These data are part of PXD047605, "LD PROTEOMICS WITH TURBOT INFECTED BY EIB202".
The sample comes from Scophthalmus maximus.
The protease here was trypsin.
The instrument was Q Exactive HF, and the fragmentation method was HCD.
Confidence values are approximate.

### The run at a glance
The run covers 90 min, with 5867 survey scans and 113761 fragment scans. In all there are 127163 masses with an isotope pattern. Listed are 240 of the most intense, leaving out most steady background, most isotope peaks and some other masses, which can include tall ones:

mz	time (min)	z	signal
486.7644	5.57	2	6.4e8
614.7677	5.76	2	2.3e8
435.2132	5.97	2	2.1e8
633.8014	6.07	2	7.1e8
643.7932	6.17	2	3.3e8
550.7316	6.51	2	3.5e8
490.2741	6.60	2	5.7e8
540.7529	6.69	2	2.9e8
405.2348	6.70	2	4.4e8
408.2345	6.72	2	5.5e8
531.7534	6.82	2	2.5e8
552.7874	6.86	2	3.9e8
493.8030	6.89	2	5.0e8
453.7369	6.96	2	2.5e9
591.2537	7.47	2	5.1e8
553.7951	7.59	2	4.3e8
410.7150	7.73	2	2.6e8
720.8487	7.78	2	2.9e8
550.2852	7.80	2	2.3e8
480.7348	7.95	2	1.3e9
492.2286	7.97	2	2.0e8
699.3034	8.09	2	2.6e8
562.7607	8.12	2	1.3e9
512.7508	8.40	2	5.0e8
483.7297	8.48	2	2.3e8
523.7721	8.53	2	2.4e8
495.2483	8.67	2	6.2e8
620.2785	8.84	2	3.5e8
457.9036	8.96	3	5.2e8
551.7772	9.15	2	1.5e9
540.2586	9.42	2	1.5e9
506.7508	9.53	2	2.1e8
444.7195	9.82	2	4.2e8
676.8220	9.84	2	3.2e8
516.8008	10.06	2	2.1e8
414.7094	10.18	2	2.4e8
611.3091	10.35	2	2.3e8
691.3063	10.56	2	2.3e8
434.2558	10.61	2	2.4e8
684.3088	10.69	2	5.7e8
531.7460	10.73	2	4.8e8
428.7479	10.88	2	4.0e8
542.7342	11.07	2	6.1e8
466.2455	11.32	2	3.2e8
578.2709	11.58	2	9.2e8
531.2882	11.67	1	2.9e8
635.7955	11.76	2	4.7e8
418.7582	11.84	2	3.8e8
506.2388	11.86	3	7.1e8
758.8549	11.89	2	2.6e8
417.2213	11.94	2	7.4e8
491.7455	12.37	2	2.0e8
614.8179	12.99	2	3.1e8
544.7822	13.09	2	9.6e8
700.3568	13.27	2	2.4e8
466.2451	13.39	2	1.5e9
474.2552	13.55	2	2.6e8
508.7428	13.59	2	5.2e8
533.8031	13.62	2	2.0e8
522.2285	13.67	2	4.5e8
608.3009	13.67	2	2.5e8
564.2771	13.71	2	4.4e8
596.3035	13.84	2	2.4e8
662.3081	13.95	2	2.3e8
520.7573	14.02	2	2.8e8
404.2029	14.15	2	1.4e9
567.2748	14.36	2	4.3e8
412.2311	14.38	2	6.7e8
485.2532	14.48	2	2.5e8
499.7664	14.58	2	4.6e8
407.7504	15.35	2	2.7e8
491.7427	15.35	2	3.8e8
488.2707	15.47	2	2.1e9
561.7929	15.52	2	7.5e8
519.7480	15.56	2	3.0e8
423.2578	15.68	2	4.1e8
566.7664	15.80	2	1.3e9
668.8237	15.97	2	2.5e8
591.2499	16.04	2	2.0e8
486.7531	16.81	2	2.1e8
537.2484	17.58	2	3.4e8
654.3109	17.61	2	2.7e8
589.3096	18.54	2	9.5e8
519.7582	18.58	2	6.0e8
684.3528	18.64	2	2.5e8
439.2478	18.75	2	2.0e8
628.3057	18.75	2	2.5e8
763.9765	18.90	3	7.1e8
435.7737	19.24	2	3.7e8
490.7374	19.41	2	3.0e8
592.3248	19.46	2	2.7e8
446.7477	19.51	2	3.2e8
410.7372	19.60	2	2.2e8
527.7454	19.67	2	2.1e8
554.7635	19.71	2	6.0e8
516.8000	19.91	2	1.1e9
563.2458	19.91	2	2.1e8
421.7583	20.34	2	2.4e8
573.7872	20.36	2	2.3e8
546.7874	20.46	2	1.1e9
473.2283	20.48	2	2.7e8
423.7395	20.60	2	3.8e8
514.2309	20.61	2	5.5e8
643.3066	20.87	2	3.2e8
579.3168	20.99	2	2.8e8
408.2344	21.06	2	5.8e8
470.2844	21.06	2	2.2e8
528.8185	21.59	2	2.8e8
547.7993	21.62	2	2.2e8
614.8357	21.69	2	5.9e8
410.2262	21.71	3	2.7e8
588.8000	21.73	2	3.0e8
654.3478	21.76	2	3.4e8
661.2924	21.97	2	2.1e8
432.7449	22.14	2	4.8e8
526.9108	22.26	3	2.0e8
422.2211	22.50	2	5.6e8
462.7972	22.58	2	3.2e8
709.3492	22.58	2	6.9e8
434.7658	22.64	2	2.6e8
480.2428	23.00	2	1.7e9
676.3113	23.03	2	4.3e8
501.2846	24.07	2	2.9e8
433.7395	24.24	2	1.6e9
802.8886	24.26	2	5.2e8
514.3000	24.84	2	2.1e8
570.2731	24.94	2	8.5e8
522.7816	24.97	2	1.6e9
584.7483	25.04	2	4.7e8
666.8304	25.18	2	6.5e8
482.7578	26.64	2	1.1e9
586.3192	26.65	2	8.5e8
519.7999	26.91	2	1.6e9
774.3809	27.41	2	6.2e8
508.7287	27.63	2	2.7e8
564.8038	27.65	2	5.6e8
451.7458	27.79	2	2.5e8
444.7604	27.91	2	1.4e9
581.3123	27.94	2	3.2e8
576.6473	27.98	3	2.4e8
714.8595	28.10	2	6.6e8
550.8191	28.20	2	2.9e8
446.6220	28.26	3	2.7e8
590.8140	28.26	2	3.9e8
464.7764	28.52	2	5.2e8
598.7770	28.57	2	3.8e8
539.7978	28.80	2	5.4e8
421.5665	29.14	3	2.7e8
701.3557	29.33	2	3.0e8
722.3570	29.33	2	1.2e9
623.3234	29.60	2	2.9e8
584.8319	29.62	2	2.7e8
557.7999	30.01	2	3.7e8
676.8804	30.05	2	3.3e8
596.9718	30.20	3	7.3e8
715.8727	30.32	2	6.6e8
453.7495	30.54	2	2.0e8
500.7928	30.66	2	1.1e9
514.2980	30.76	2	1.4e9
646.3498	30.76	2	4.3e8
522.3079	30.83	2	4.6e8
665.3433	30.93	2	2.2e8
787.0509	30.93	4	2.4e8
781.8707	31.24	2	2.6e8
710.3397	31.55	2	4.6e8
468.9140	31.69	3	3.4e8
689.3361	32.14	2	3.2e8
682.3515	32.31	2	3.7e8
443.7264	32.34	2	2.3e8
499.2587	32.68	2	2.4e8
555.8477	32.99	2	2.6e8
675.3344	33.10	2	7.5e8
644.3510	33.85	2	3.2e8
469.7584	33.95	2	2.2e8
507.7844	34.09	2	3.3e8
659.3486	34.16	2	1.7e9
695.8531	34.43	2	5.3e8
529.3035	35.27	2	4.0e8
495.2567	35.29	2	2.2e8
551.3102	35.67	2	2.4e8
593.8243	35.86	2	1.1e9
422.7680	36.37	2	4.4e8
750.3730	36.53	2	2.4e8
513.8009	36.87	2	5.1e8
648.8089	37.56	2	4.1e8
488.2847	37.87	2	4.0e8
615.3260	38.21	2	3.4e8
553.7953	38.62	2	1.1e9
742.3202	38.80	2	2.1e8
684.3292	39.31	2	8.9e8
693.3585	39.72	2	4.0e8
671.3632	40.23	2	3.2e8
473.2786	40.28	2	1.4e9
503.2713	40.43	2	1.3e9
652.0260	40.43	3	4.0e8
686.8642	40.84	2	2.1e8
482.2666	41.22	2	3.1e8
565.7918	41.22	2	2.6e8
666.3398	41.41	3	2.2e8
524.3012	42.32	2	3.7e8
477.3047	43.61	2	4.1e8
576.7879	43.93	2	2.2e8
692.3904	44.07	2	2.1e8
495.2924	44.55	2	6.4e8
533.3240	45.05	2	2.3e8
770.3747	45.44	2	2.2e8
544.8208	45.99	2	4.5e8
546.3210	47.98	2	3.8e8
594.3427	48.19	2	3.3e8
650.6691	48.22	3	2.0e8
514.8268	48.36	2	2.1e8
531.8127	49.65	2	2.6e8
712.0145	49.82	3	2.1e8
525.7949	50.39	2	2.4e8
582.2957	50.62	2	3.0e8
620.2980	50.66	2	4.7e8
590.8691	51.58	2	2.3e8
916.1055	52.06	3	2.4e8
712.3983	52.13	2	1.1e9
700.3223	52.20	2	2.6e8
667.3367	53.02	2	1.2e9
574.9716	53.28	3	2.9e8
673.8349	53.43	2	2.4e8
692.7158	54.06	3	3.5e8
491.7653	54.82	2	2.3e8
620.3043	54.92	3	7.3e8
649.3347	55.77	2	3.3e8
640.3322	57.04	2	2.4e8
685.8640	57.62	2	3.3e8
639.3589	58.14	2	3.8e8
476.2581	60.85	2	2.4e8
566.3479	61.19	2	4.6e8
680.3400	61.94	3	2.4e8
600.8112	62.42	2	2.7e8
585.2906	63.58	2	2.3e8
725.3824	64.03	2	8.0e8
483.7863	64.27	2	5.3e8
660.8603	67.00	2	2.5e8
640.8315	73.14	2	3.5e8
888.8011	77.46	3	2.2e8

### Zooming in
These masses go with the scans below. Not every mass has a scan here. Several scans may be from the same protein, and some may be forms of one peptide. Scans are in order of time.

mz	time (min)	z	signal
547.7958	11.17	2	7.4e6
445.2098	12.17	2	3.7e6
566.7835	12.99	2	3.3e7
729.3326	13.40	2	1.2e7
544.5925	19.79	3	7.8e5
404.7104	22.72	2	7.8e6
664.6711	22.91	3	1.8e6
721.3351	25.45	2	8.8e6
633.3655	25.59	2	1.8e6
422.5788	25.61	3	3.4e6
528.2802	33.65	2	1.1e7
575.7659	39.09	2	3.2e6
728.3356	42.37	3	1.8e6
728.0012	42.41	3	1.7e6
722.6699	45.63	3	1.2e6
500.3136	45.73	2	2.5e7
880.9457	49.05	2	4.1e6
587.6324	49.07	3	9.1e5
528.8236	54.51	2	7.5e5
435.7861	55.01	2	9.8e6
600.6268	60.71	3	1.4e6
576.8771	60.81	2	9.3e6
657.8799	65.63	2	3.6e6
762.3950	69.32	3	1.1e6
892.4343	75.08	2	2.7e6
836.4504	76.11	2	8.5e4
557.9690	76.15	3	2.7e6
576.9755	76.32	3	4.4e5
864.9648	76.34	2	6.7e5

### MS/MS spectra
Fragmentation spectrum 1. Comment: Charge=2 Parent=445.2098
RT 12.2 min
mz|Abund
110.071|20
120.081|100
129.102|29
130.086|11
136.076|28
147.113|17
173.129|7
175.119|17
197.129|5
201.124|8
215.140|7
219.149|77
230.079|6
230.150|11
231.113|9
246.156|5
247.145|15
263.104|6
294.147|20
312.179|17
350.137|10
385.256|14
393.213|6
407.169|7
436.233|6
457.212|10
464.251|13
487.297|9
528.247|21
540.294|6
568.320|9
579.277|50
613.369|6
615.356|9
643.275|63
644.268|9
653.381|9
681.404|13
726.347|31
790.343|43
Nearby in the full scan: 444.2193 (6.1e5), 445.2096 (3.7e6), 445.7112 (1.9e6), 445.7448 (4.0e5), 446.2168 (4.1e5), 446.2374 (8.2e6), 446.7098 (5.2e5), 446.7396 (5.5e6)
Proposed peptides:
1. VFDAYM[+15.9949]K	99%
Annotation:
m/z 120.081: Imm-F
m/z 219.149: a2
m/z 643.275: y5
m/z 579.277: y5-CH4SO
m/z 790.343: y6
m/z 726.347: y6-CH4SO
m/z 129.102: y1-H2O
m/z 136.076: Imm-Y
m/z 528.247: y4
m/z 294.147: y2
m/z 147.113: y1
m/z 247.145: b2
m/z 464.251: y4-CH4SO
m/z 230.150: y2-CH4SO
m/z 130.086: y1-NH3
m/z 457.212: y3
m/z 350.137: internal DAY
m/z 393.213: y3-CH4SO
m/z 263.104: internal FD

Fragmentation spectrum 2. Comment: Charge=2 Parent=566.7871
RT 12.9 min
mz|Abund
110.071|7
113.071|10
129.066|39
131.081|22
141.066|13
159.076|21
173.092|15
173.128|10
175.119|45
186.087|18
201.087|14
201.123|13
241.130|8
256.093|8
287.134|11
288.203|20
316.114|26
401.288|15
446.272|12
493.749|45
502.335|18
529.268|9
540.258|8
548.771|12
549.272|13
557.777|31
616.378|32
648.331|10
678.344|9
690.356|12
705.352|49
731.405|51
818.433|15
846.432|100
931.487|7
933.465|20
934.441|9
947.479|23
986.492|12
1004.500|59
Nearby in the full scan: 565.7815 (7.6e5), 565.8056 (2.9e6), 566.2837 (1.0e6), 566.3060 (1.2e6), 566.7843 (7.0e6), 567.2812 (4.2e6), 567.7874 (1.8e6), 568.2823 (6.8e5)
Proposed peptides:
1. GAGTDDNTLIR	90%
Annotation:
m/z 846.432: y7
m/z 1004.500: y9
m/z 731.405: y6
m/z 493.749: y9-H2O++
m/z 175.119: y1
m/z 129.066: b2
m/z 616.378: y5
m/z 557.777: p-H2O++
m/z 947.479: y8
m/z 131.081: internal GT-CO
m/z 159.076: internal GT
m/z 288.203: y2
m/z 186.087: b3
m/z 502.335: y4
m/z 401.288: y3
m/z 141.066: internal GT-H2O
m/z 986.492: y9-H2O
m/z 287.134: b4
m/z 529.268: y10-H2O++

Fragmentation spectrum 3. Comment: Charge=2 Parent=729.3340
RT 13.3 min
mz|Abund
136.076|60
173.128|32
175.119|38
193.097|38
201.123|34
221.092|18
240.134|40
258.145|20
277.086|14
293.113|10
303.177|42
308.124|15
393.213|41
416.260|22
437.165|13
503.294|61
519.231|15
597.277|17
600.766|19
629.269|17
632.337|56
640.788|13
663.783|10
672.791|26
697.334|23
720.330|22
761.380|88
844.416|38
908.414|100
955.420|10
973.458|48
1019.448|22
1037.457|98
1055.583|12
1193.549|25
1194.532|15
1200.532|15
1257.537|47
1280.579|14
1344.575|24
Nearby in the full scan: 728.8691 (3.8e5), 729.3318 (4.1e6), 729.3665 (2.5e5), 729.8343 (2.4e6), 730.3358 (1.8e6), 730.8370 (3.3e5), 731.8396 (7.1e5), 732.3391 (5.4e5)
Proposed peptides:
1. LSGYEM[+15.9949]EESIQR	99%
Annotation:
m/z 908.414: y7
m/z 1037.457: y8
m/z 761.380: y6
m/z 503.294: y4
m/z 136.076: Imm-Y
m/z 632.337: y5
m/z 973.458: y8-CH4SO
m/z 1257.537: y10
m/z 303.177: y2
m/z 240.134: b3-H2O
m/z 193.097: internal GY-CO
m/z 844.416: y7-CH4SO
m/z 175.119: y1
m/z 201.123: b2
m/z 173.128: a2
m/z 672.791: y11++
m/z 1193.549: y10-CH4SO
m/z 1344.575: y11
m/z 697.334: p-CH4SO++
m/z 416.260: y3
m/z 1019.448: y8-H2O
m/z 720.330: p-H2O++
m/z 258.145: b3
m/z 600.766: y9++
m/z 221.092: internal GY
m/z 629.269: y10++
m/z 597.277: y10-CH4SO++
m/z 519.231: y8++
m/z 308.124: internal SGY
m/z 1280.579: y11-CH4SO
m/z 277.086: internal EM[+15.9949]
m/z 437.165: internal SGYE
m/z 640.788: y11-CH4SO++
m/z 293.113: internal YE
m/z 663.783: y11-H2O++

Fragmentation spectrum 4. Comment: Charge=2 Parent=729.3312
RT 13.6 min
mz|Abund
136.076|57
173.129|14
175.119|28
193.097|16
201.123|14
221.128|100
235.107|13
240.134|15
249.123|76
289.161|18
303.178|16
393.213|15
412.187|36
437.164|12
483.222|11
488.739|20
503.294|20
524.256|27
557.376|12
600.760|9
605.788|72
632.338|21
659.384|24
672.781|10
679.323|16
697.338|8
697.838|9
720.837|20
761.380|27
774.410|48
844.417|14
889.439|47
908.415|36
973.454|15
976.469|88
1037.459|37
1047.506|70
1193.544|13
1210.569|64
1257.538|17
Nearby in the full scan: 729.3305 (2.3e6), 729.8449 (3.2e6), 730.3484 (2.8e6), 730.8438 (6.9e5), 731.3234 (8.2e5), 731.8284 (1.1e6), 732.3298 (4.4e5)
The same precursor as scan 3 and at about the same time. Shared peaks include scan 3's y2, y4, y5, y6, y7, y8, y9++ and y10.
Proposed peptides:
1. LSGYEM[+15.9949]EESIQR	99%
Annotation:
m/z 136.076: Imm-Y
m/z 1037.459: y8
m/z 908.415: y7
m/z 175.119: y1
m/z 761.380: y6
m/z 632.338: y5
m/z 503.294: y4
m/z 1257.538: y10
m/z 303.178: y2
m/z 973.454: y8-CH4SO
m/z 240.134: b3-H2O
m/z 201.123: b2
m/z 844.417: y7-CH4SO
m/z 173.129: a2
m/z 1193.544: y10-CH4SO
m/z 437.164: internal SGYE
m/z 697.838: p-CH4SO++ isotope
m/z 600.760: y9++
m/z 697.338: p-CH4SO++

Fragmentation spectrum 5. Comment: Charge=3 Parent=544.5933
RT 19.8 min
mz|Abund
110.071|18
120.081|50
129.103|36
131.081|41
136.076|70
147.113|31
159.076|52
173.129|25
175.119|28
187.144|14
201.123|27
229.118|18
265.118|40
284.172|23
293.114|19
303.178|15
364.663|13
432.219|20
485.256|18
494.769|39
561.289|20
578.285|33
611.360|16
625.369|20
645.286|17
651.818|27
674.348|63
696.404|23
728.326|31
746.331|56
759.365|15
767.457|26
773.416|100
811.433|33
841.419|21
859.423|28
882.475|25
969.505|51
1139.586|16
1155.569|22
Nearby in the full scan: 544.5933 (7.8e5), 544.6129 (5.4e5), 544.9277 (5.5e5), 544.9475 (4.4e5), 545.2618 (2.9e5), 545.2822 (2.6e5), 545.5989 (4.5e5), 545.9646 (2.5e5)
Proposed peptides:
1. ASGNFN[+0.9840]ASADAEVLHK	95%
Annotation:
m/z 159.076: b2
m/z 969.505: y9
m/z 120.081: Imm-F
m/z 131.081: a2
m/z 129.103: y1-H2O
m/z 811.433: y7
m/z 578.285: y11++
m/z 147.113: y1
m/z 651.818: y12++
m/z 882.475: y8
m/z 696.404: y6
m/z 284.172: y2
m/z 1155.569: y11
m/z 625.369: y5
m/z 110.071: Imm-H
m/z 485.256: y9++

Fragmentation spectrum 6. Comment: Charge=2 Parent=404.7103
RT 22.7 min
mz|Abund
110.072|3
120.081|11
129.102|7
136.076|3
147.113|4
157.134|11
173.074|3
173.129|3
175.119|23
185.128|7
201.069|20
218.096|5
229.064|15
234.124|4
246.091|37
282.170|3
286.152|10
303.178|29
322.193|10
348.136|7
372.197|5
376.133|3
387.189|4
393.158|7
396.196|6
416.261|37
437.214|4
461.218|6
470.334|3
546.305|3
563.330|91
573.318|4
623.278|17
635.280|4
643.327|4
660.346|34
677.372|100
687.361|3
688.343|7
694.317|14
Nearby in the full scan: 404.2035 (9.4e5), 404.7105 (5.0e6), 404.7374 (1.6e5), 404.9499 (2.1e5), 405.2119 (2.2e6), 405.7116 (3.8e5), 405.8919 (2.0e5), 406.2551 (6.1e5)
Proposed peptides: no peptide assigned

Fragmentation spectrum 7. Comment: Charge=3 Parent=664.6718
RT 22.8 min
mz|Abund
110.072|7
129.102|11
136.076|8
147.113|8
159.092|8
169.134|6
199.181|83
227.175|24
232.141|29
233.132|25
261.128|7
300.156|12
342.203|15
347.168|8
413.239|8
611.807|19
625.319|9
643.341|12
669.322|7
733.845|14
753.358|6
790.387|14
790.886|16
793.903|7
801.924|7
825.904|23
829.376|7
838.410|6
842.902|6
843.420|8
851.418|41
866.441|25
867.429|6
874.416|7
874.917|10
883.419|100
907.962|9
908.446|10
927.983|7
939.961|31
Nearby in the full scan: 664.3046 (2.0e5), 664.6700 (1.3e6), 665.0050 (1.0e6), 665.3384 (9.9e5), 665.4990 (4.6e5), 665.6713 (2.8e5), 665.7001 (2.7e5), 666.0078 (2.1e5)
Proposed peptides: no peptide assigned

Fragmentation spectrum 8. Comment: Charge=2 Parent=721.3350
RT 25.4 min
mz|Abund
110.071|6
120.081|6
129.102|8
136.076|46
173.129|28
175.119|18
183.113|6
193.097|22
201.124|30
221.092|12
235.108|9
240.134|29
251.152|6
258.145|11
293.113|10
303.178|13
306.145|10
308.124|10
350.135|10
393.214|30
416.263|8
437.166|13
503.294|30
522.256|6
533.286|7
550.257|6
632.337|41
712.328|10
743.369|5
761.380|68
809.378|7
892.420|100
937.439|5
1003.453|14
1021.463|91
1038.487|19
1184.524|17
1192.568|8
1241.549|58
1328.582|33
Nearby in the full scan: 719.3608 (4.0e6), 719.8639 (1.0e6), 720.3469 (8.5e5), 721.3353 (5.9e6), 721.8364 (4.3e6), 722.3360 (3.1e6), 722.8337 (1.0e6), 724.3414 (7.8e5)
Compared with scan 4, the neutral mass is about 15.99 Da lighter. Recurring here: that scan's b2, y1, y2, y4, y5 and y6. Shifted by that mass: that scan's y7 to 892.420, y8 to 1021.463, y10 to 1241.549.
Proposed peptides:
1. LSGYEMEESIQR	99%
Annotation:
m/z 892.420: y7
m/z 1021.463: y8
m/z 761.380: y6
m/z 1241.549: y10
m/z 136.076: Imm-Y
m/z 632.337: y5
m/z 1328.582: y11
m/z 201.124: b2
m/z 503.294: y4
m/z 240.134: b3-H2O
m/z 173.129: a2
m/z 193.097: internal GY-CO
m/z 175.119: y1
m/z 1184.524: y9
m/z 1003.453: y8-H2O
m/z 437.166: internal SGYE
m/z 303.178: y2
m/z 221.092: internal GY
m/z 258.145: b3
m/z 350.135: internal GYE
m/z 308.124: internal SGY
m/z 293.113: internal YE
m/z 712.328: p-H2O++
m/z 416.263: y3
m/z 550.257: b5
m/z 522.256: a5
m/z 183.113: b2-H2O
m/z 743.369: y6-H2O
Looks chimeric with: YAAVTQFEATDAR, 2+, precursor 721.85. Ions: b2 235.108, b3 306.145, y7 809.378, y8 937.439, y9 1038.487

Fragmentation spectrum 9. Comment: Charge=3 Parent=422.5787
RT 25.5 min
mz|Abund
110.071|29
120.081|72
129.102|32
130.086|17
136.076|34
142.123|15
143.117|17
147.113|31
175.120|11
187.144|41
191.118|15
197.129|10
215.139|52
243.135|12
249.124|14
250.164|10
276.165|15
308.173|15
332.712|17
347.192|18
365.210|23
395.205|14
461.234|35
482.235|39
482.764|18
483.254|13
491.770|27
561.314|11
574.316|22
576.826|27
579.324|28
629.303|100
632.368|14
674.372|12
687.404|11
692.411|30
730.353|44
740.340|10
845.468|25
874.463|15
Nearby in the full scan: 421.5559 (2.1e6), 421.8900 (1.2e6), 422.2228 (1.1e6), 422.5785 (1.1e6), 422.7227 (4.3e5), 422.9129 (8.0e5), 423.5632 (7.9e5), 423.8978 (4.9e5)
Proposed peptides:
1. LGIHSALLNAEK	99%
Annotation:
m/z 461.234: y4
m/z 129.102: y1-H2O
m/z 147.113: y1
m/z 692.411: b7
m/z 110.071: Imm-H
m/z 579.324: b6
m/z 576.826: y11++
m/z 491.770: y9++
m/z 845.468: y8
m/z 574.316: y5
m/z 347.192: y3
m/z 482.764: y9-H2O++
m/z 130.086: y1-NH3
m/z 143.117: a2
m/z 308.173: internal GIH
m/z 395.205: internal GIHS
m/z 483.254: y9-NH3++
m/z 561.314: b6-H2O
m/z 687.404: y6

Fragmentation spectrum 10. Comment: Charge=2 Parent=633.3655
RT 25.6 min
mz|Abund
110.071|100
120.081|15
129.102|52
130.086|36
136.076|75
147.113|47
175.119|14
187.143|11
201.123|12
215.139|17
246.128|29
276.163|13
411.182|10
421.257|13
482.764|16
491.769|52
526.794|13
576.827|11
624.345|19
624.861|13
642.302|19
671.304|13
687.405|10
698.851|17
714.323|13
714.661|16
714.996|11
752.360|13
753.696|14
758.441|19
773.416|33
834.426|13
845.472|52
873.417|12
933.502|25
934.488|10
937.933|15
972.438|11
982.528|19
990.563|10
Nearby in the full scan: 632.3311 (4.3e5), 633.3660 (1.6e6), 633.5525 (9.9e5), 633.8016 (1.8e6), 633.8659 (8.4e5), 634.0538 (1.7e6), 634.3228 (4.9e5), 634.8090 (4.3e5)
Same neutral mass as scan 9, in a different charge state and at about the same time. The peaks in common include scan 9's y1, y6, y8, y9++ and y11++.
Proposed peptides:
1. LGIHSALLNAEK	99%
Annotation:
m/z 110.071: Imm-H
m/z 845.472: y8
m/z 491.769: y9++
m/z 129.102: y1-H2O
m/z 147.113: y1
m/z 130.086: y1-NH3
m/z 758.441: y7
m/z 982.528: y9
m/z 482.764: y9-H2O++
m/z 421.257: b4
m/z 576.827: y11++
m/z 990.563: b10
m/z 687.405: y6

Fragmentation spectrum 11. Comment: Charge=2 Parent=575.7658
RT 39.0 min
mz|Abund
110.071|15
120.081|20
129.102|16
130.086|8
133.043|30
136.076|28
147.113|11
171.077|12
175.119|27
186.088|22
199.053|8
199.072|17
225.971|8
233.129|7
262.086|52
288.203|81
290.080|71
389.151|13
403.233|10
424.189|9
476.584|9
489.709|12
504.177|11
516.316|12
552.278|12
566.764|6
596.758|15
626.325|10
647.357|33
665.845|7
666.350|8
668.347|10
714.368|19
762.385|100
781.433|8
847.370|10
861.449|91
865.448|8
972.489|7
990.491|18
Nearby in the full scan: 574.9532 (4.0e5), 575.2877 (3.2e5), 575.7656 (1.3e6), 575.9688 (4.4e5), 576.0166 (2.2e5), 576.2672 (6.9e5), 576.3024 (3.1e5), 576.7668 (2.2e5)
Proposed peptides:
1. C[+57.0215]EVDMLDIR	99%
Annotation:
m/z 762.385: y6
m/z 861.449: y7
m/z 288.203: y2
m/z 290.080: b2
m/z 262.086: a2
m/z 647.357: y5
m/z 133.043: a1
m/z 175.119: y1
m/z 990.491: y8
m/z 389.151: b3
m/z 516.316: y4
m/z 504.177: b4
m/z 403.233: y3
m/z 972.489: y8-H2O
m/z 566.764: p-H2O++

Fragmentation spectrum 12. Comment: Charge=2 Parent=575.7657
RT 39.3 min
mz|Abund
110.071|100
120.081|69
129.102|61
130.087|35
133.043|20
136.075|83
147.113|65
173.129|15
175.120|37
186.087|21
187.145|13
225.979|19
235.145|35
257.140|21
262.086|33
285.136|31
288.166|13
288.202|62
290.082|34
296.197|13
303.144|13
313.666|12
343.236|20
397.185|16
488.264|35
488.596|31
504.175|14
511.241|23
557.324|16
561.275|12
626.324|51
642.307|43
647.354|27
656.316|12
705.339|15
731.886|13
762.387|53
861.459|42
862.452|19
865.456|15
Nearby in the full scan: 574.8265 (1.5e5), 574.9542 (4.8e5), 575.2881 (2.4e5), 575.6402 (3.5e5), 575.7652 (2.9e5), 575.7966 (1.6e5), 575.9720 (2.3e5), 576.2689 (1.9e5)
The same precursor as scan 11 and at about the same time. Shared peaks include scan 11's b2, b4, y1, y2, y5, y6 and y7.
Proposed peptides:
1. C[+57.0215]EVDMLDIR	99%
Annotation:
m/z 288.202: y2
m/z 762.387: y6
m/z 861.459: y7
m/z 175.120: y1
m/z 290.082: b2
m/z 262.086: a2
m/z 647.354: y5
m/z 133.043: a1
m/z 504.175: b4

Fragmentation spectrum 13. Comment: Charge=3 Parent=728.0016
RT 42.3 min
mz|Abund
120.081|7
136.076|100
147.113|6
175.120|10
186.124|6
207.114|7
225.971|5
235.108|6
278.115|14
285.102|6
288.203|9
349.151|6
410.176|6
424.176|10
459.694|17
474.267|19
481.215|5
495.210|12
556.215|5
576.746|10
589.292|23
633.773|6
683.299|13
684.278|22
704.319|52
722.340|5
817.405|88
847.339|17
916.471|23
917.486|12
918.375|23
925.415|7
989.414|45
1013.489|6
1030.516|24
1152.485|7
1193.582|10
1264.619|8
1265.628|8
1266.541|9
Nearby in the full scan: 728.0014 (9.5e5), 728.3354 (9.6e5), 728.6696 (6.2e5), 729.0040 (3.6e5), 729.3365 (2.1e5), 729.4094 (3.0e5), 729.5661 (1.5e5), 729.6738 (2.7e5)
Proposed peptides:
1. M[+15.9949]HGVDQYAAYNVLDDGELR	99%
Annotation:
m/z 136.076: Imm-Y
m/z 817.405: y7
m/z 704.319: y6
m/z 989.414: b9
m/z 1030.516: y9
m/z 918.375: b8
m/z 916.471: y8
m/z 589.292: y5
m/z 684.278: b6
m/z 474.267: y4
m/z 459.694: b8++
m/z 847.339: b7
m/z 278.115: internal YN
m/z 683.299: b12++
m/z 495.210: b9++
m/z 175.120: y1
m/z 1193.582: y10
m/z 424.176: b7++
m/z 576.746: b10++
m/z 288.203: y2
m/z 1265.628: y11 isotope
m/z 1264.619: y11
m/z 1152.485: b10
m/z 925.415: b9-CH4SO
m/z 207.114: internal YA-CO
m/z 633.773: b11++
m/z 285.102: b2
m/z 1013.489: y9-NH3
m/z 349.151: internal AYN
m/z 235.108: internal YA
m/z 556.215: b5

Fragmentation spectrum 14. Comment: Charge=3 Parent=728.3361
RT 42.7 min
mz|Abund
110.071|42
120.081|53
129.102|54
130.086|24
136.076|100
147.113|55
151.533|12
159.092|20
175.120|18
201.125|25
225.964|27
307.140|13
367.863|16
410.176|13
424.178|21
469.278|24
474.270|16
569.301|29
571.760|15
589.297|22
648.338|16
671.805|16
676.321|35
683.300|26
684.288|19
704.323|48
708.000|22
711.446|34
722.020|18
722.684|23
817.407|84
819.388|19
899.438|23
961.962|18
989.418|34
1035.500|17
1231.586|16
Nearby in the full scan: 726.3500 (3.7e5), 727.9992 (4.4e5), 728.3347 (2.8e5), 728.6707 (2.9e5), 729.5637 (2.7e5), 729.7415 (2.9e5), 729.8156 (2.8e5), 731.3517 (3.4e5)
Proposed peptides:
1. M[+15.9949]HGVDQYAAYNVLDDGELR picked at isotope +1	90%
Annotation:
m/z 136.076: Imm-Y
m/z 817.407: y7
m/z 704.323: y6
m/z 110.071: Imm-H
m/z 989.418: b9
m/z 683.300: b12++
m/z 589.297: y5
m/z 424.178: b7++
m/z 684.288: b6
m/z 175.120: y1
m/z 474.270: y4

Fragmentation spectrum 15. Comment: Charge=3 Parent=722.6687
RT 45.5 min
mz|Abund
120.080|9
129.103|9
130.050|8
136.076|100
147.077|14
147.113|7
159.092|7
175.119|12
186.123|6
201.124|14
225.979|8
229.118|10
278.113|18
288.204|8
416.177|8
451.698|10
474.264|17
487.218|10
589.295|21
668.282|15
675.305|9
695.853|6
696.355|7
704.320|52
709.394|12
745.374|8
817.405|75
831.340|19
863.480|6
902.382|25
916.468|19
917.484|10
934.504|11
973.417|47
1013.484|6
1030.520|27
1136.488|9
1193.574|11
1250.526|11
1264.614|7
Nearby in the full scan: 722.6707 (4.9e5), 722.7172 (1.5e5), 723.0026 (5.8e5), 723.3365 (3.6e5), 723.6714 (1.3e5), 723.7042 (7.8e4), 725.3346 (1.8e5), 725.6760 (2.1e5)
Compared with scan 13, the neutral mass is about 16.00 Da lighter. Shared peaks include scan 13's y4, y5, y6, y7, y8, y9, y10 and y11. Moved by the same mass, divided by the ion's charge: scan 13's b6 to 668.282, b7 to 831.340, b7++ to 416.177, b8 to 902.382, b8++ to 451.698.
Proposed peptides:
1. MHGVDQYAAYNVLDDGELR	99%
Annotation:
m/z 136.076: Imm-Y
m/z 817.405: y7
m/z 704.320: y6
m/z 973.417: b9
m/z 1030.520: y9
m/z 902.382: b8
m/z 589.295: y5
m/z 916.468: y8
m/z 831.340: b7
m/z 278.113: internal YN
m/z 474.264: y4
m/z 668.282: b6
m/z 201.124: internal LD-CO
m/z 175.119: y1
m/z 1250.526: b11
m/z 1193.574: y10
m/z 487.218: b9++
m/z 451.698: b8++
m/z 229.118: internal LD
m/z 1136.488: b10
m/z 675.305: b12++
m/z 416.177: b7++
m/z 288.204: y2
m/z 1264.614: y11
m/z 1013.484: y9-NH3

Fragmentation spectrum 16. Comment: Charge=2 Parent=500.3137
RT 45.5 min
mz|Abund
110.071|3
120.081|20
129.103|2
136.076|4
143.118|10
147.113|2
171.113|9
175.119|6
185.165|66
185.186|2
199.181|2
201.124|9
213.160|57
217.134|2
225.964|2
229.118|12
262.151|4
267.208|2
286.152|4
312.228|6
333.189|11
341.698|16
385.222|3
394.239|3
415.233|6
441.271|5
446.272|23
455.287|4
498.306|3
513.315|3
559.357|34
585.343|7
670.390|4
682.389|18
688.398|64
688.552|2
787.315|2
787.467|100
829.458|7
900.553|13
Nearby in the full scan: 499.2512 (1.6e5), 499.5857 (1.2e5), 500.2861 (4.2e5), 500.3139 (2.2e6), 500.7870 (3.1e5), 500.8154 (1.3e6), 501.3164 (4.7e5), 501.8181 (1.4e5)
Proposed peptides:
1. VLVEILASR	99%
Annotation:
m/z 787.467: y7
m/z 185.165: a2
m/z 688.398: y6
m/z 213.160: b2
m/z 559.357: y5
m/z 446.272: y4
m/z 900.553: y8
m/z 229.118: internal VE
m/z 333.189: y3
m/z 201.124: internal VE-CO
m/z 312.228: b3
m/z 175.119: y1
m/z 441.271: b4
m/z 670.390: y6-H2O
m/z 262.151: y2
m/z 455.287: internal LVEI
m/z 394.239: y7++

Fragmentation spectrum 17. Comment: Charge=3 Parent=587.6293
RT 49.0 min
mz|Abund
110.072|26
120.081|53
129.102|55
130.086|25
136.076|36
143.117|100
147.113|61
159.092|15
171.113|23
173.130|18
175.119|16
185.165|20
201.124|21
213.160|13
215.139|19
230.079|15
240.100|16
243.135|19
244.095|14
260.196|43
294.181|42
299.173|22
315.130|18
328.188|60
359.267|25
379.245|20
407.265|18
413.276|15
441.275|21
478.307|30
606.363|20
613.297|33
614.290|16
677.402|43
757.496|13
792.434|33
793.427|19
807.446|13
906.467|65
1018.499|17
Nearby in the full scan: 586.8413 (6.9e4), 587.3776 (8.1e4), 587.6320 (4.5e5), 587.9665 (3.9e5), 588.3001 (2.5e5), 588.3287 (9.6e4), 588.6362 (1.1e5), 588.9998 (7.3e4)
Proposed peptides:
1. GIQQGEIENDAQALFK	99%
Annotation:
m/z 143.117: a2
m/z 906.467: y8
m/z 147.113: y1
m/z 129.102: y1-H2O
m/z 120.081: Imm-F
m/z 677.402: y6
m/z 294.181: y2
m/z 792.434: y7
m/z 613.297: b6
m/z 478.307: y4
m/z 130.086: y1-NH3
m/z 171.113: b2
m/z 299.173: b3
m/z 606.363: y5
m/z 215.139: internal EI-CO
m/z 243.135: internal EI
m/z 315.130: internal QGE
m/z 407.265: y3
m/z 1018.499: y9-NH3
m/z 230.079: internal ND
m/z 244.095: internal EN

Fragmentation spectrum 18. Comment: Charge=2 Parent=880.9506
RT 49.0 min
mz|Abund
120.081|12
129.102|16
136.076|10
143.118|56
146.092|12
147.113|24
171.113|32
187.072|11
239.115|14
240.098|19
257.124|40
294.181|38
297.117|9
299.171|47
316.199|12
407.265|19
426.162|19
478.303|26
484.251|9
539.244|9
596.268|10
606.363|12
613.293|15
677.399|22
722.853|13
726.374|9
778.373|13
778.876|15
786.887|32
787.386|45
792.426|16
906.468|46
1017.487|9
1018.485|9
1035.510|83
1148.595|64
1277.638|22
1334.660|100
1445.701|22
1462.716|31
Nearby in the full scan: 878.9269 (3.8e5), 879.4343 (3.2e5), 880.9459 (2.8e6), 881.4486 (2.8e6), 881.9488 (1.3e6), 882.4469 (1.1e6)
Same neutral mass as scan 17, at another charge and at about the same time. Recurring here: scan 17's y1, y2, y3, y4, y5, y6, y7 and y8.
Proposed peptides:
1. GIQQGEIENDAQALFK	90%
Annotation:
m/z 1334.660: y12
m/z 1035.510: y9
m/z 1148.595: y10
m/z 143.118: a2
m/z 299.171: b3
m/z 906.468: y8
m/z 787.386: y14-H2O++ isotope
m/z 257.124: internal QQ
m/z 294.181: y2
m/z 786.887: y14-H2O++
m/z 171.113: b2
m/z 1462.716: y13
m/z 478.303: y4
m/z 147.113: y1
m/z 1445.701: y13-NH3
m/z 1277.638: y11
m/z 677.399: y6
m/z 407.265: y3
m/z 792.426: y7
m/z 129.102: y1-H2O
m/z 613.293: b6
m/z 722.853: y13-H2O++
m/z 120.081: Imm-F
m/z 606.363: y5
m/z 187.072: internal GE
m/z 596.268: b6-NH3
m/z 1018.485: y9-NH3
m/z 484.251: b5
m/z 726.374: b7

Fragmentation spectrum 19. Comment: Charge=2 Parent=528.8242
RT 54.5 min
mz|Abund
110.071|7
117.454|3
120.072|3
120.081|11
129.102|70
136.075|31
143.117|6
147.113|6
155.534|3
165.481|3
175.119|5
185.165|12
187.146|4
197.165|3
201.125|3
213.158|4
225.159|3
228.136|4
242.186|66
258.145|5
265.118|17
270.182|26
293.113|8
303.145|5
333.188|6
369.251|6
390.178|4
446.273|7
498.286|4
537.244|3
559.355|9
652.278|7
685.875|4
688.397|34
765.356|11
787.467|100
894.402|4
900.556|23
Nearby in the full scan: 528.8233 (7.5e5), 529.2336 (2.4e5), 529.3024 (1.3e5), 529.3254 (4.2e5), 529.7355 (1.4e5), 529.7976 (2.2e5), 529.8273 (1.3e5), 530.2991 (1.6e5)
Against scan 16, the neutral mass is about 57.02 Da heavier. Shared peaks include that scan's y1, y3, y4, y5, y6, y7 and y8. Moved by the same mass: that scan's b2 to 270.182, b3 to 369.251, b4 to 498.286.
Proposed peptides:
1. [+57.0215]-VLVEILASR	85%
Annotation:
m/z 787.467: y7
m/z 129.102: a1
m/z 242.186: a2
m/z 688.397: y6
m/z 270.182: b2
m/z 900.556: y8
m/z 185.165: internal LV-CO
m/z 559.355: y5
m/z 446.273: y4
m/z 369.251: b3
m/z 333.188: y3
m/z 175.119: y1
m/z 213.158: internal LV
m/z 498.286: b4

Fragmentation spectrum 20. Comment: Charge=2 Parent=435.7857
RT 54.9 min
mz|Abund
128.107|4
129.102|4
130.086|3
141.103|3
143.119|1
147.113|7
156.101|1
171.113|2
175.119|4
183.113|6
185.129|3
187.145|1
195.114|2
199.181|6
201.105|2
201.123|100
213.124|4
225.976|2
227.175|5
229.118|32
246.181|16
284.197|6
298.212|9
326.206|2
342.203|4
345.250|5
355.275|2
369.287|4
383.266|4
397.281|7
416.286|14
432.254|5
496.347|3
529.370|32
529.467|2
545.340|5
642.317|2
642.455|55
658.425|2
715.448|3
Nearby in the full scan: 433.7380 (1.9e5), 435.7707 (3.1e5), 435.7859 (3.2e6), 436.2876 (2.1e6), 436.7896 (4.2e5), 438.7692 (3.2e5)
Proposed peptides:
1. DLLLAVVK	99%
Annotation:
m/z 201.123: a2
m/z 642.455: y6
m/z 529.370: y5
m/z 229.118: b2
m/z 246.181: y2
m/z 416.286: y4
m/z 298.212: internal LLA
m/z 147.113: y1
m/z 397.281: internal LLAV
m/z 284.197: internal LAV
m/z 199.181: internal LL-CO
m/z 345.250: y3
m/z 227.175: internal LL
m/z 383.266: internal LAVV
m/z 129.102: y1-H2O
m/z 342.203: b3
m/z 185.129: internal LA
m/z 130.086: y1-NH3
m/z 171.113: internal AV
m/z 143.119: internal AV-CO

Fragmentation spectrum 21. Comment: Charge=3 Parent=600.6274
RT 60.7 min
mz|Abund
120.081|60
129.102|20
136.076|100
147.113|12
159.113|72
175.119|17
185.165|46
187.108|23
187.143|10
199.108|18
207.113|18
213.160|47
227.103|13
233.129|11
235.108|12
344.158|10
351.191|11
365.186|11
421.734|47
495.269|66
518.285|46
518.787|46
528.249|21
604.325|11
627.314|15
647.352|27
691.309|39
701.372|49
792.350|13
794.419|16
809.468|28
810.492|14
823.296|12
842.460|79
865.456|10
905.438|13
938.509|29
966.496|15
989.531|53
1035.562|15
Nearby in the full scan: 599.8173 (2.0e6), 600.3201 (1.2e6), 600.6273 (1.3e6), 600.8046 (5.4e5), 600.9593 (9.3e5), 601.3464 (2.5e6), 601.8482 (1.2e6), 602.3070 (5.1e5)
Proposed peptides:
1. SVPTYFAETLYYAM[+15.9949]K	90%
Annotation:
m/z 136.076: Imm-Y
m/z 159.113: a2
m/z 120.081: Imm-F
m/z 691.309: y5
m/z 187.108: b2
m/z 528.249: y4
m/z 129.102: y1-H2O
m/z 627.314: y5-CH4SO
m/z 905.438: y7
m/z 147.113: y1
m/z 365.186: y3

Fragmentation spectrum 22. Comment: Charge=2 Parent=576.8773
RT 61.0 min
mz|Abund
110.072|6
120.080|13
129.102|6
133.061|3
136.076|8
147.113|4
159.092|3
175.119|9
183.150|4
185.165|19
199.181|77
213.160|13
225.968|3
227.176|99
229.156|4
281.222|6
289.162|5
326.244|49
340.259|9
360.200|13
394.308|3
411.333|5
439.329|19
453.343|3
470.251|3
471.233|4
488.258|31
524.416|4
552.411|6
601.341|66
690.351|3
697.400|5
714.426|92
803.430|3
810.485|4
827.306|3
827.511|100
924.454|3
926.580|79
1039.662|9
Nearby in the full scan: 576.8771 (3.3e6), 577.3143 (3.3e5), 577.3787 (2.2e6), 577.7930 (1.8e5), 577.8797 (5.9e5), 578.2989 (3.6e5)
Proposed peptides:
1. LLVILLQANR	99%
Annotation:
m/z 827.511: y7
m/z 227.176: b2
m/z 714.426: y6
m/z 926.580: y8
m/z 199.181: a2
m/z 601.341: y5
m/z 326.244: b3
m/z 488.258: y4
m/z 185.165: internal LV-CO
m/z 439.329: b4
m/z 213.160: internal LV
m/z 360.200: y3
m/z 340.259: internal ILL
m/z 175.119: y1
m/z 1039.662: y9
m/z 552.411: b5
m/z 411.333: a4
m/z 697.400: y6-NH3
m/z 289.162: y2
m/z 810.485: y7-NH3
m/z 524.416: a5
m/z 471.233: y4-NH3

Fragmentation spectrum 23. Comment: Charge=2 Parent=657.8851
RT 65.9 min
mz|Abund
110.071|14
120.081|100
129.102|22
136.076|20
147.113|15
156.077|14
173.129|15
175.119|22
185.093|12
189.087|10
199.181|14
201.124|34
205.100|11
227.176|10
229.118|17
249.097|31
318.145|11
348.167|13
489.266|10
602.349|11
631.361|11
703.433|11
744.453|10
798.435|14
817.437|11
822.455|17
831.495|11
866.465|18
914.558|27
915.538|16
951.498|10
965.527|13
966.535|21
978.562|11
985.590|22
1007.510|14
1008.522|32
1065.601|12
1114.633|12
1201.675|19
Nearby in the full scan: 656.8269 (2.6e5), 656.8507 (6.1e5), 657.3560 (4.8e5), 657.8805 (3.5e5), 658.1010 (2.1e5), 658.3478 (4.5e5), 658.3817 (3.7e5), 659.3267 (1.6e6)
Proposed peptides:
1. ISEAGLIEILEK	90%
Annotation:
m/z 201.124: b2
m/z 914.558: y8
m/z 129.102: y1-H2O
m/z 985.590: y9
m/z 1201.675: y11
m/z 173.129: a2
m/z 147.113: y1
m/z 1114.633: y10
m/z 631.361: y5
m/z 744.453: y6

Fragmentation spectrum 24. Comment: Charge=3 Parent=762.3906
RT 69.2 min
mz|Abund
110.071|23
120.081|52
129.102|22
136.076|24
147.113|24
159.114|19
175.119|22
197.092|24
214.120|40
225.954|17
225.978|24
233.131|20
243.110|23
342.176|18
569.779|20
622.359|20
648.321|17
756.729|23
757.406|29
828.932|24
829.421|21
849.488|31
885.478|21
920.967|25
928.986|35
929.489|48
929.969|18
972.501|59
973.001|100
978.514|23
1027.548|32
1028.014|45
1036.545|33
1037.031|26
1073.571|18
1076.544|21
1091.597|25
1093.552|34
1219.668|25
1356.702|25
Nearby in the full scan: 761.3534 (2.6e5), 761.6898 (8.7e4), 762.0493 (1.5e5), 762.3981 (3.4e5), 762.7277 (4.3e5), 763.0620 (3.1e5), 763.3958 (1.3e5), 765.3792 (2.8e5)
Proposed peptides:
1. VNQSSLNWHQLENLTNFIK	99%
Annotation:
m/z 973.001: y16++ isotope
m/z 972.501: y16++
m/z 120.081: Imm-F
m/z 929.489: y15++ isotope
m/z 1028.014: y17-NH3++
m/z 214.120: b2
m/z 928.986: y15++
m/z 1093.552: y18++
m/z 1036.545: y17++
m/z 849.488: y7
m/z 1091.597: y9
m/z 1356.702: y11
m/z 1219.668: y10
m/z 147.113: y1
m/z 197.092: b2-NH3
m/z 828.932: y13++
m/z 978.514: y8
m/z 110.071: Imm-H
m/z 756.729: p-NH3+++
m/z 243.110: internal NQ
m/z 129.102: y1-H2O
m/z 885.478: y14++
m/z 622.359: y5
m/z 342.176: b3

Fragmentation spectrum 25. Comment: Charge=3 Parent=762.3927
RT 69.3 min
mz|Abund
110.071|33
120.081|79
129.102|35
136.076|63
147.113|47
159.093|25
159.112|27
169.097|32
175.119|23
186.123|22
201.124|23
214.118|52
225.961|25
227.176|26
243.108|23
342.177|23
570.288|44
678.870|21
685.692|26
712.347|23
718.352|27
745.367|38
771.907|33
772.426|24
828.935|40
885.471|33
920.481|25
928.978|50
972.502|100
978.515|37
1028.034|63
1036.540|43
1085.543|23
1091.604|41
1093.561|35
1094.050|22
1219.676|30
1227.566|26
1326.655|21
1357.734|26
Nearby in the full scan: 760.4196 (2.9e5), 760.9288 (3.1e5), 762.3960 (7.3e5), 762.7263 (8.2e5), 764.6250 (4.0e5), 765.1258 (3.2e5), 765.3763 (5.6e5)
Same precursor as scan 24 and at about the same time. Recurring here: that scan's y9, y10, y13++, y14++, y15++, y16++, y17++ and y18++.
Proposed peptides:
1. VNQSSLNWHQLENLTNFIK	99%
Annotation:
m/z 972.502: y16++
m/z 120.081: Imm-F
m/z 1028.034: y17-NH3++
m/z 214.118: b2
m/z 928.978: y15++
m/z 147.113: y1
m/z 1036.540: y17++
m/z 1091.604: y9
m/z 828.935: y13++
m/z 978.515: y8
m/z 129.102: y1-H2O
m/z 1093.561: y18++
m/z 110.071: Imm-H
m/z 885.471: y14++
m/z 771.907: y12++
m/z 1219.676: y10
m/z 920.481: y15-NH3++
m/z 159.093: Imm-W
m/z 243.108: internal NQ
m/z 342.177: b3
m/z 201.124: internal SL
m/z 186.123: a2
m/z 678.870: y11++

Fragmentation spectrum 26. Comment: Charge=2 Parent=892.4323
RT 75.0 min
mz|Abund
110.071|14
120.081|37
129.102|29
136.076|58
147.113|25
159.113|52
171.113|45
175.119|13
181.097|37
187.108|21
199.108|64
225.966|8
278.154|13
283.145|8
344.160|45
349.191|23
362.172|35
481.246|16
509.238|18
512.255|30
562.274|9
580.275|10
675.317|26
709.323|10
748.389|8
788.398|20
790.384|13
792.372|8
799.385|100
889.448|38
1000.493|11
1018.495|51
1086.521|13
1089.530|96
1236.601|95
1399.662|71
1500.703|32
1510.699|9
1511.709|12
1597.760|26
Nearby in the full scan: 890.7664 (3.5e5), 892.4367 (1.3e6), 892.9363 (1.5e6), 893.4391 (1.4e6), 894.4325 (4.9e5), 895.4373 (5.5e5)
Proposed peptides:
1. SVPTYFAETLYYAMK	99%
Annotation:
m/z 799.385: y13++
m/z 1089.530: y9
m/z 1236.601: y10
m/z 1399.662: y11
m/z 199.108: internal PT
m/z 136.076: Imm-Y
m/z 159.113: a2
m/z 1018.495: y8
m/z 344.160: internal PTY-H2O
m/z 171.113: internal PT-CO
m/z 889.448: y7
m/z 120.081: Imm-F
m/z 181.097: internal PT-H2O
m/z 362.172: internal PTY
m/z 1500.703: y12
m/z 512.255: y4
m/z 129.102: y1-H2O
m/z 675.317: y5
m/z 1597.760: y13
m/z 147.113: y1
m/z 349.191: y3
m/z 187.108: b2
m/z 788.398: y6
m/z 509.238: internal PTYF
m/z 278.154: y2
m/z 790.384: y13-H2O++
m/z 709.323: internal PTYFAE
m/z 580.275: internal PTYFA

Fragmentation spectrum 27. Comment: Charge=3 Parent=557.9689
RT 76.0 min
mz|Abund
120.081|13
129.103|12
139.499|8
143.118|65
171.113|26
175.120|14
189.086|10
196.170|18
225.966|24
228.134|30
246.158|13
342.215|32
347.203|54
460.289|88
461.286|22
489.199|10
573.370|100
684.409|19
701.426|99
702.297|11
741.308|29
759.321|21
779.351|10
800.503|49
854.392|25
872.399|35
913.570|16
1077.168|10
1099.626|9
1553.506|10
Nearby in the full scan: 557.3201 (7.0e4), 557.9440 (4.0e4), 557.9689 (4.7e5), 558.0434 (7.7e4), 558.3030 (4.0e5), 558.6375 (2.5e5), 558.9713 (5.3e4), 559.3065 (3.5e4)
Proposed peptides:
1. GLGTDEDAIVQLLTAR	99%
Annotation:
m/z 573.370: y5
m/z 701.426: y6
m/z 460.289: y4
m/z 143.118: a2
m/z 347.203: y3
m/z 800.503: y7
m/z 872.399: b9
m/z 342.215: y6-H2O++
m/z 228.134: b3
m/z 741.308: b8-H2O
m/z 171.113: b2
m/z 854.392: b9-H2O
m/z 759.321: b8
m/z 684.409: y6-NH3
m/z 913.570: y8
m/z 175.120: y1
m/z 246.158: y2
m/z 1099.626: y10

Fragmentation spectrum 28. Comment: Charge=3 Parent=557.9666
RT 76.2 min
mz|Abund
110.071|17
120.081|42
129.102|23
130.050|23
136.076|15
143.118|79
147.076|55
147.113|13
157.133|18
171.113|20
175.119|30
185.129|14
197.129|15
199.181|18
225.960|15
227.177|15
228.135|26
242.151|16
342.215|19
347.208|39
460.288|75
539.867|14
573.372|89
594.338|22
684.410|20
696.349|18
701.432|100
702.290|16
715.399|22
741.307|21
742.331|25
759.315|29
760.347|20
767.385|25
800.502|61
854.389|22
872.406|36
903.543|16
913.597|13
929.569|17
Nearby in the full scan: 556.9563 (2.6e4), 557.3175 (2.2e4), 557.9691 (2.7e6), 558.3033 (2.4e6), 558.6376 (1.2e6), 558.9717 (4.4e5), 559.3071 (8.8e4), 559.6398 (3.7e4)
Same precursor as scan 27 and at about the same time. The peaks in common include that scan's b8, b9, y1, y3, y4, y5, y6 and y7.
Proposed peptides:
1. GLGTDEDAIVQLLTAR	99%
Annotation:
m/z 701.432: y6
m/z 573.372: y5
m/z 143.118: a2
m/z 460.288: y4
m/z 800.502: y7
m/z 347.208: y3
m/z 872.406: b9
m/z 175.119: y1
m/z 759.315: b8
m/z 228.135: b3
m/z 854.389: b9-H2O
m/z 741.307: b8-H2O
m/z 171.113: b2
m/z 684.410: y6-NH3
m/z 342.215: y6-H2O++
m/z 157.133: internal AI-CO
m/z 199.181: internal LL-CO
m/z 242.151: internal QL
m/z 227.177: internal LL
m/z 185.129: internal AI
m/z 913.597: y8

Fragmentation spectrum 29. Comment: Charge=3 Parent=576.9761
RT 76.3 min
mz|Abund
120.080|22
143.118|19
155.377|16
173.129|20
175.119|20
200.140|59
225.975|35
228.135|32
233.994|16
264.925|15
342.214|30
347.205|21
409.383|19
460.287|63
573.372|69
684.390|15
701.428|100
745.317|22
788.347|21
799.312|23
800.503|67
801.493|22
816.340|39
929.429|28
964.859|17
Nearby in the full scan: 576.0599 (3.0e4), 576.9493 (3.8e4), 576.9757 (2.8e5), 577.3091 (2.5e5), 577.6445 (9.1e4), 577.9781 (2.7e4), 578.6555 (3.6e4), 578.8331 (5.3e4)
Compared with scan 27, this peptide measures about 57.02 Da heavier. Recurring here: scan 27's y1, y3, y4, y5, y6 and y7. Shifted by that mass: that scan's b2 to 228.135, b8 to 816.340, b9 to 929.429.
Proposed peptides:
1. [+57.0215]-GLGTDEDAIVQLLTAR	55%
Annotation:
m/z 701.428: y6
m/z 573.372: y5
m/z 800.503: y7
m/z 460.287: y4
m/z 200.140: a2
m/z 816.340: b8
m/z 228.135: b2
m/z 342.214: y6-H2O++
m/z 929.429: b9
m/z 347.205: y3
m/z 788.347: a8
m/z 175.119: y1

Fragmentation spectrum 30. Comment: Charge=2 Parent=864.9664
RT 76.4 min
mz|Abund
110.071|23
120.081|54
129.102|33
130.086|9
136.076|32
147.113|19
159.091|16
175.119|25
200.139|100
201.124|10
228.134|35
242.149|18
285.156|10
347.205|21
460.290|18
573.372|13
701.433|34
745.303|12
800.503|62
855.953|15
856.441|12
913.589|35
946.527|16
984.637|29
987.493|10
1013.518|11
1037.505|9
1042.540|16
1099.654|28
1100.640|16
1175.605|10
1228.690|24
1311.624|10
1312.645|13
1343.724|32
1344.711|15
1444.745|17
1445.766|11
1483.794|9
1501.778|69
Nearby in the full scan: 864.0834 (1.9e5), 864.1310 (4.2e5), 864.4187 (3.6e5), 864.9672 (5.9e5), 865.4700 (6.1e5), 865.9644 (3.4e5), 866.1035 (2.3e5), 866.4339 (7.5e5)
Proposed peptides:
1. [+57.0215]-GLGTDEDAIVQLLTAR	30%
Annotation:
m/z 200.139: a2
m/z 1501.778: y14
m/z 800.503: y7
m/z 228.134: b2
m/z 913.589: y8
m/z 701.433: y6
m/z 1343.724: y12
m/z 984.637: y9
m/z 1099.654: y10
m/z 175.119: y1
m/z 1228.690: y11
m/z 347.205: y3
m/z 460.290: y4
m/z 242.149: internal QL
m/z 1444.745: y13
m/z 855.953: p-H2O++
m/z 573.372: y5
m/z 745.303: b7
m/z 856.441: p-NH3++
m/z 285.156: b3
m/z 1483.794: y14-H2O

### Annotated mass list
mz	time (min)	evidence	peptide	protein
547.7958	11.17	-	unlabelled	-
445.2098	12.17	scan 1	VFDAYM[+15.9949]K	anxa5b
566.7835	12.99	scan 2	GAGTDDNTLIR	anxa5b
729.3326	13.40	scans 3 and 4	LSGYEM[+15.9949]EESIQR	anxa5b
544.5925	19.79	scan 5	ASGNFN[+0.9840]ASADAEVLHK	anxa5b
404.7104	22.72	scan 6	unlabelled	-
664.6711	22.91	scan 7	unlabelled	-
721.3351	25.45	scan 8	LSGYEMEESIQR	anxa5b
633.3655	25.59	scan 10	LGIHSALLNAEK	glrx5
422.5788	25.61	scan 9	LGIHSALLNAEK	glrx5
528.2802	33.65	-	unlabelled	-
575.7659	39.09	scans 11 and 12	C[+57.0215]EVDMLDIR	anxa5b
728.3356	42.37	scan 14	M[+15.9949]HGVDQYAAYNVLDDGELR picked at isotope +1	glrx5
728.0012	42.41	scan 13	M[+15.9949]HGVDQYAAYNVLDDGELR	glrx5
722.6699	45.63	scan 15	MHGVDQYAAYNVLDDGELR	glrx5
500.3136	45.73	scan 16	VLVEILASR	anxa5b
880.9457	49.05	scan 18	GIQQGEIENDAQALFK	anxa5b
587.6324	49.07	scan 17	GIQQGEIENDAQALFK	anxa5b
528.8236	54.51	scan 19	[+57.0215]-VLVEILASR	anxa5b
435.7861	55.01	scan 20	DLLLAVVK	anxa5b
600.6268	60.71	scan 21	SVPTYFAETLYYAM[+15.9949]K	anxa5b
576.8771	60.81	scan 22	LLVILLQANR	anxa5b
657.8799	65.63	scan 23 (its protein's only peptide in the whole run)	ISEAGLIEILEK	Programmed cell death protein 5 (A0A6A4TB93) (rests on one peptide)
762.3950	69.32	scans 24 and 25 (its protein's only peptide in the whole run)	VNQSSLNWHQLENLTNFIK	Calponin (A0A2U9BJP8) (rests on one peptide)
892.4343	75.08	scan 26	SVPTYFAETLYYAMK	anxa5b
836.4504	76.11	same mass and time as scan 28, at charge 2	GLGTDEDAIVQLLTAR	anxa5b
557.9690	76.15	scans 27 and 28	GLGTDEDAIVQLLTAR	anxa5b
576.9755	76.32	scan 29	[+57.0215]-GLGTDEDAIVQLLTAR (uncertain)	anxa5b, if the peptide is right
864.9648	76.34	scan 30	[+57.0215]-GLGTDEDAIVQLLTAR (only a guess)	anxa5b, if the peptide is right

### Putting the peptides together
- Scans 1, 2, 3, 4, 5, 8, 11, 12, 16, 17, 18, 19, 20, 21, 22, 26, 27 and 28: 11 peptides of Annexin (anxa5b, A0A8D3EFX4). These scans cover residues 102-117, 121-136, 200-208, 243-252, 255-270, 298-316, 324-331, 335-360 and 366-374 of its 410 residues. Scans 29 and 30 may belong here too.
- Scans 9, 10, 13, 14 and 15: 2 peptides of Glutaredoxin-related protein 5, mitochondrial (glrx5, A0A8D3ECC8). These scans cover residues 123-141 and 185-196 of its 199 residues.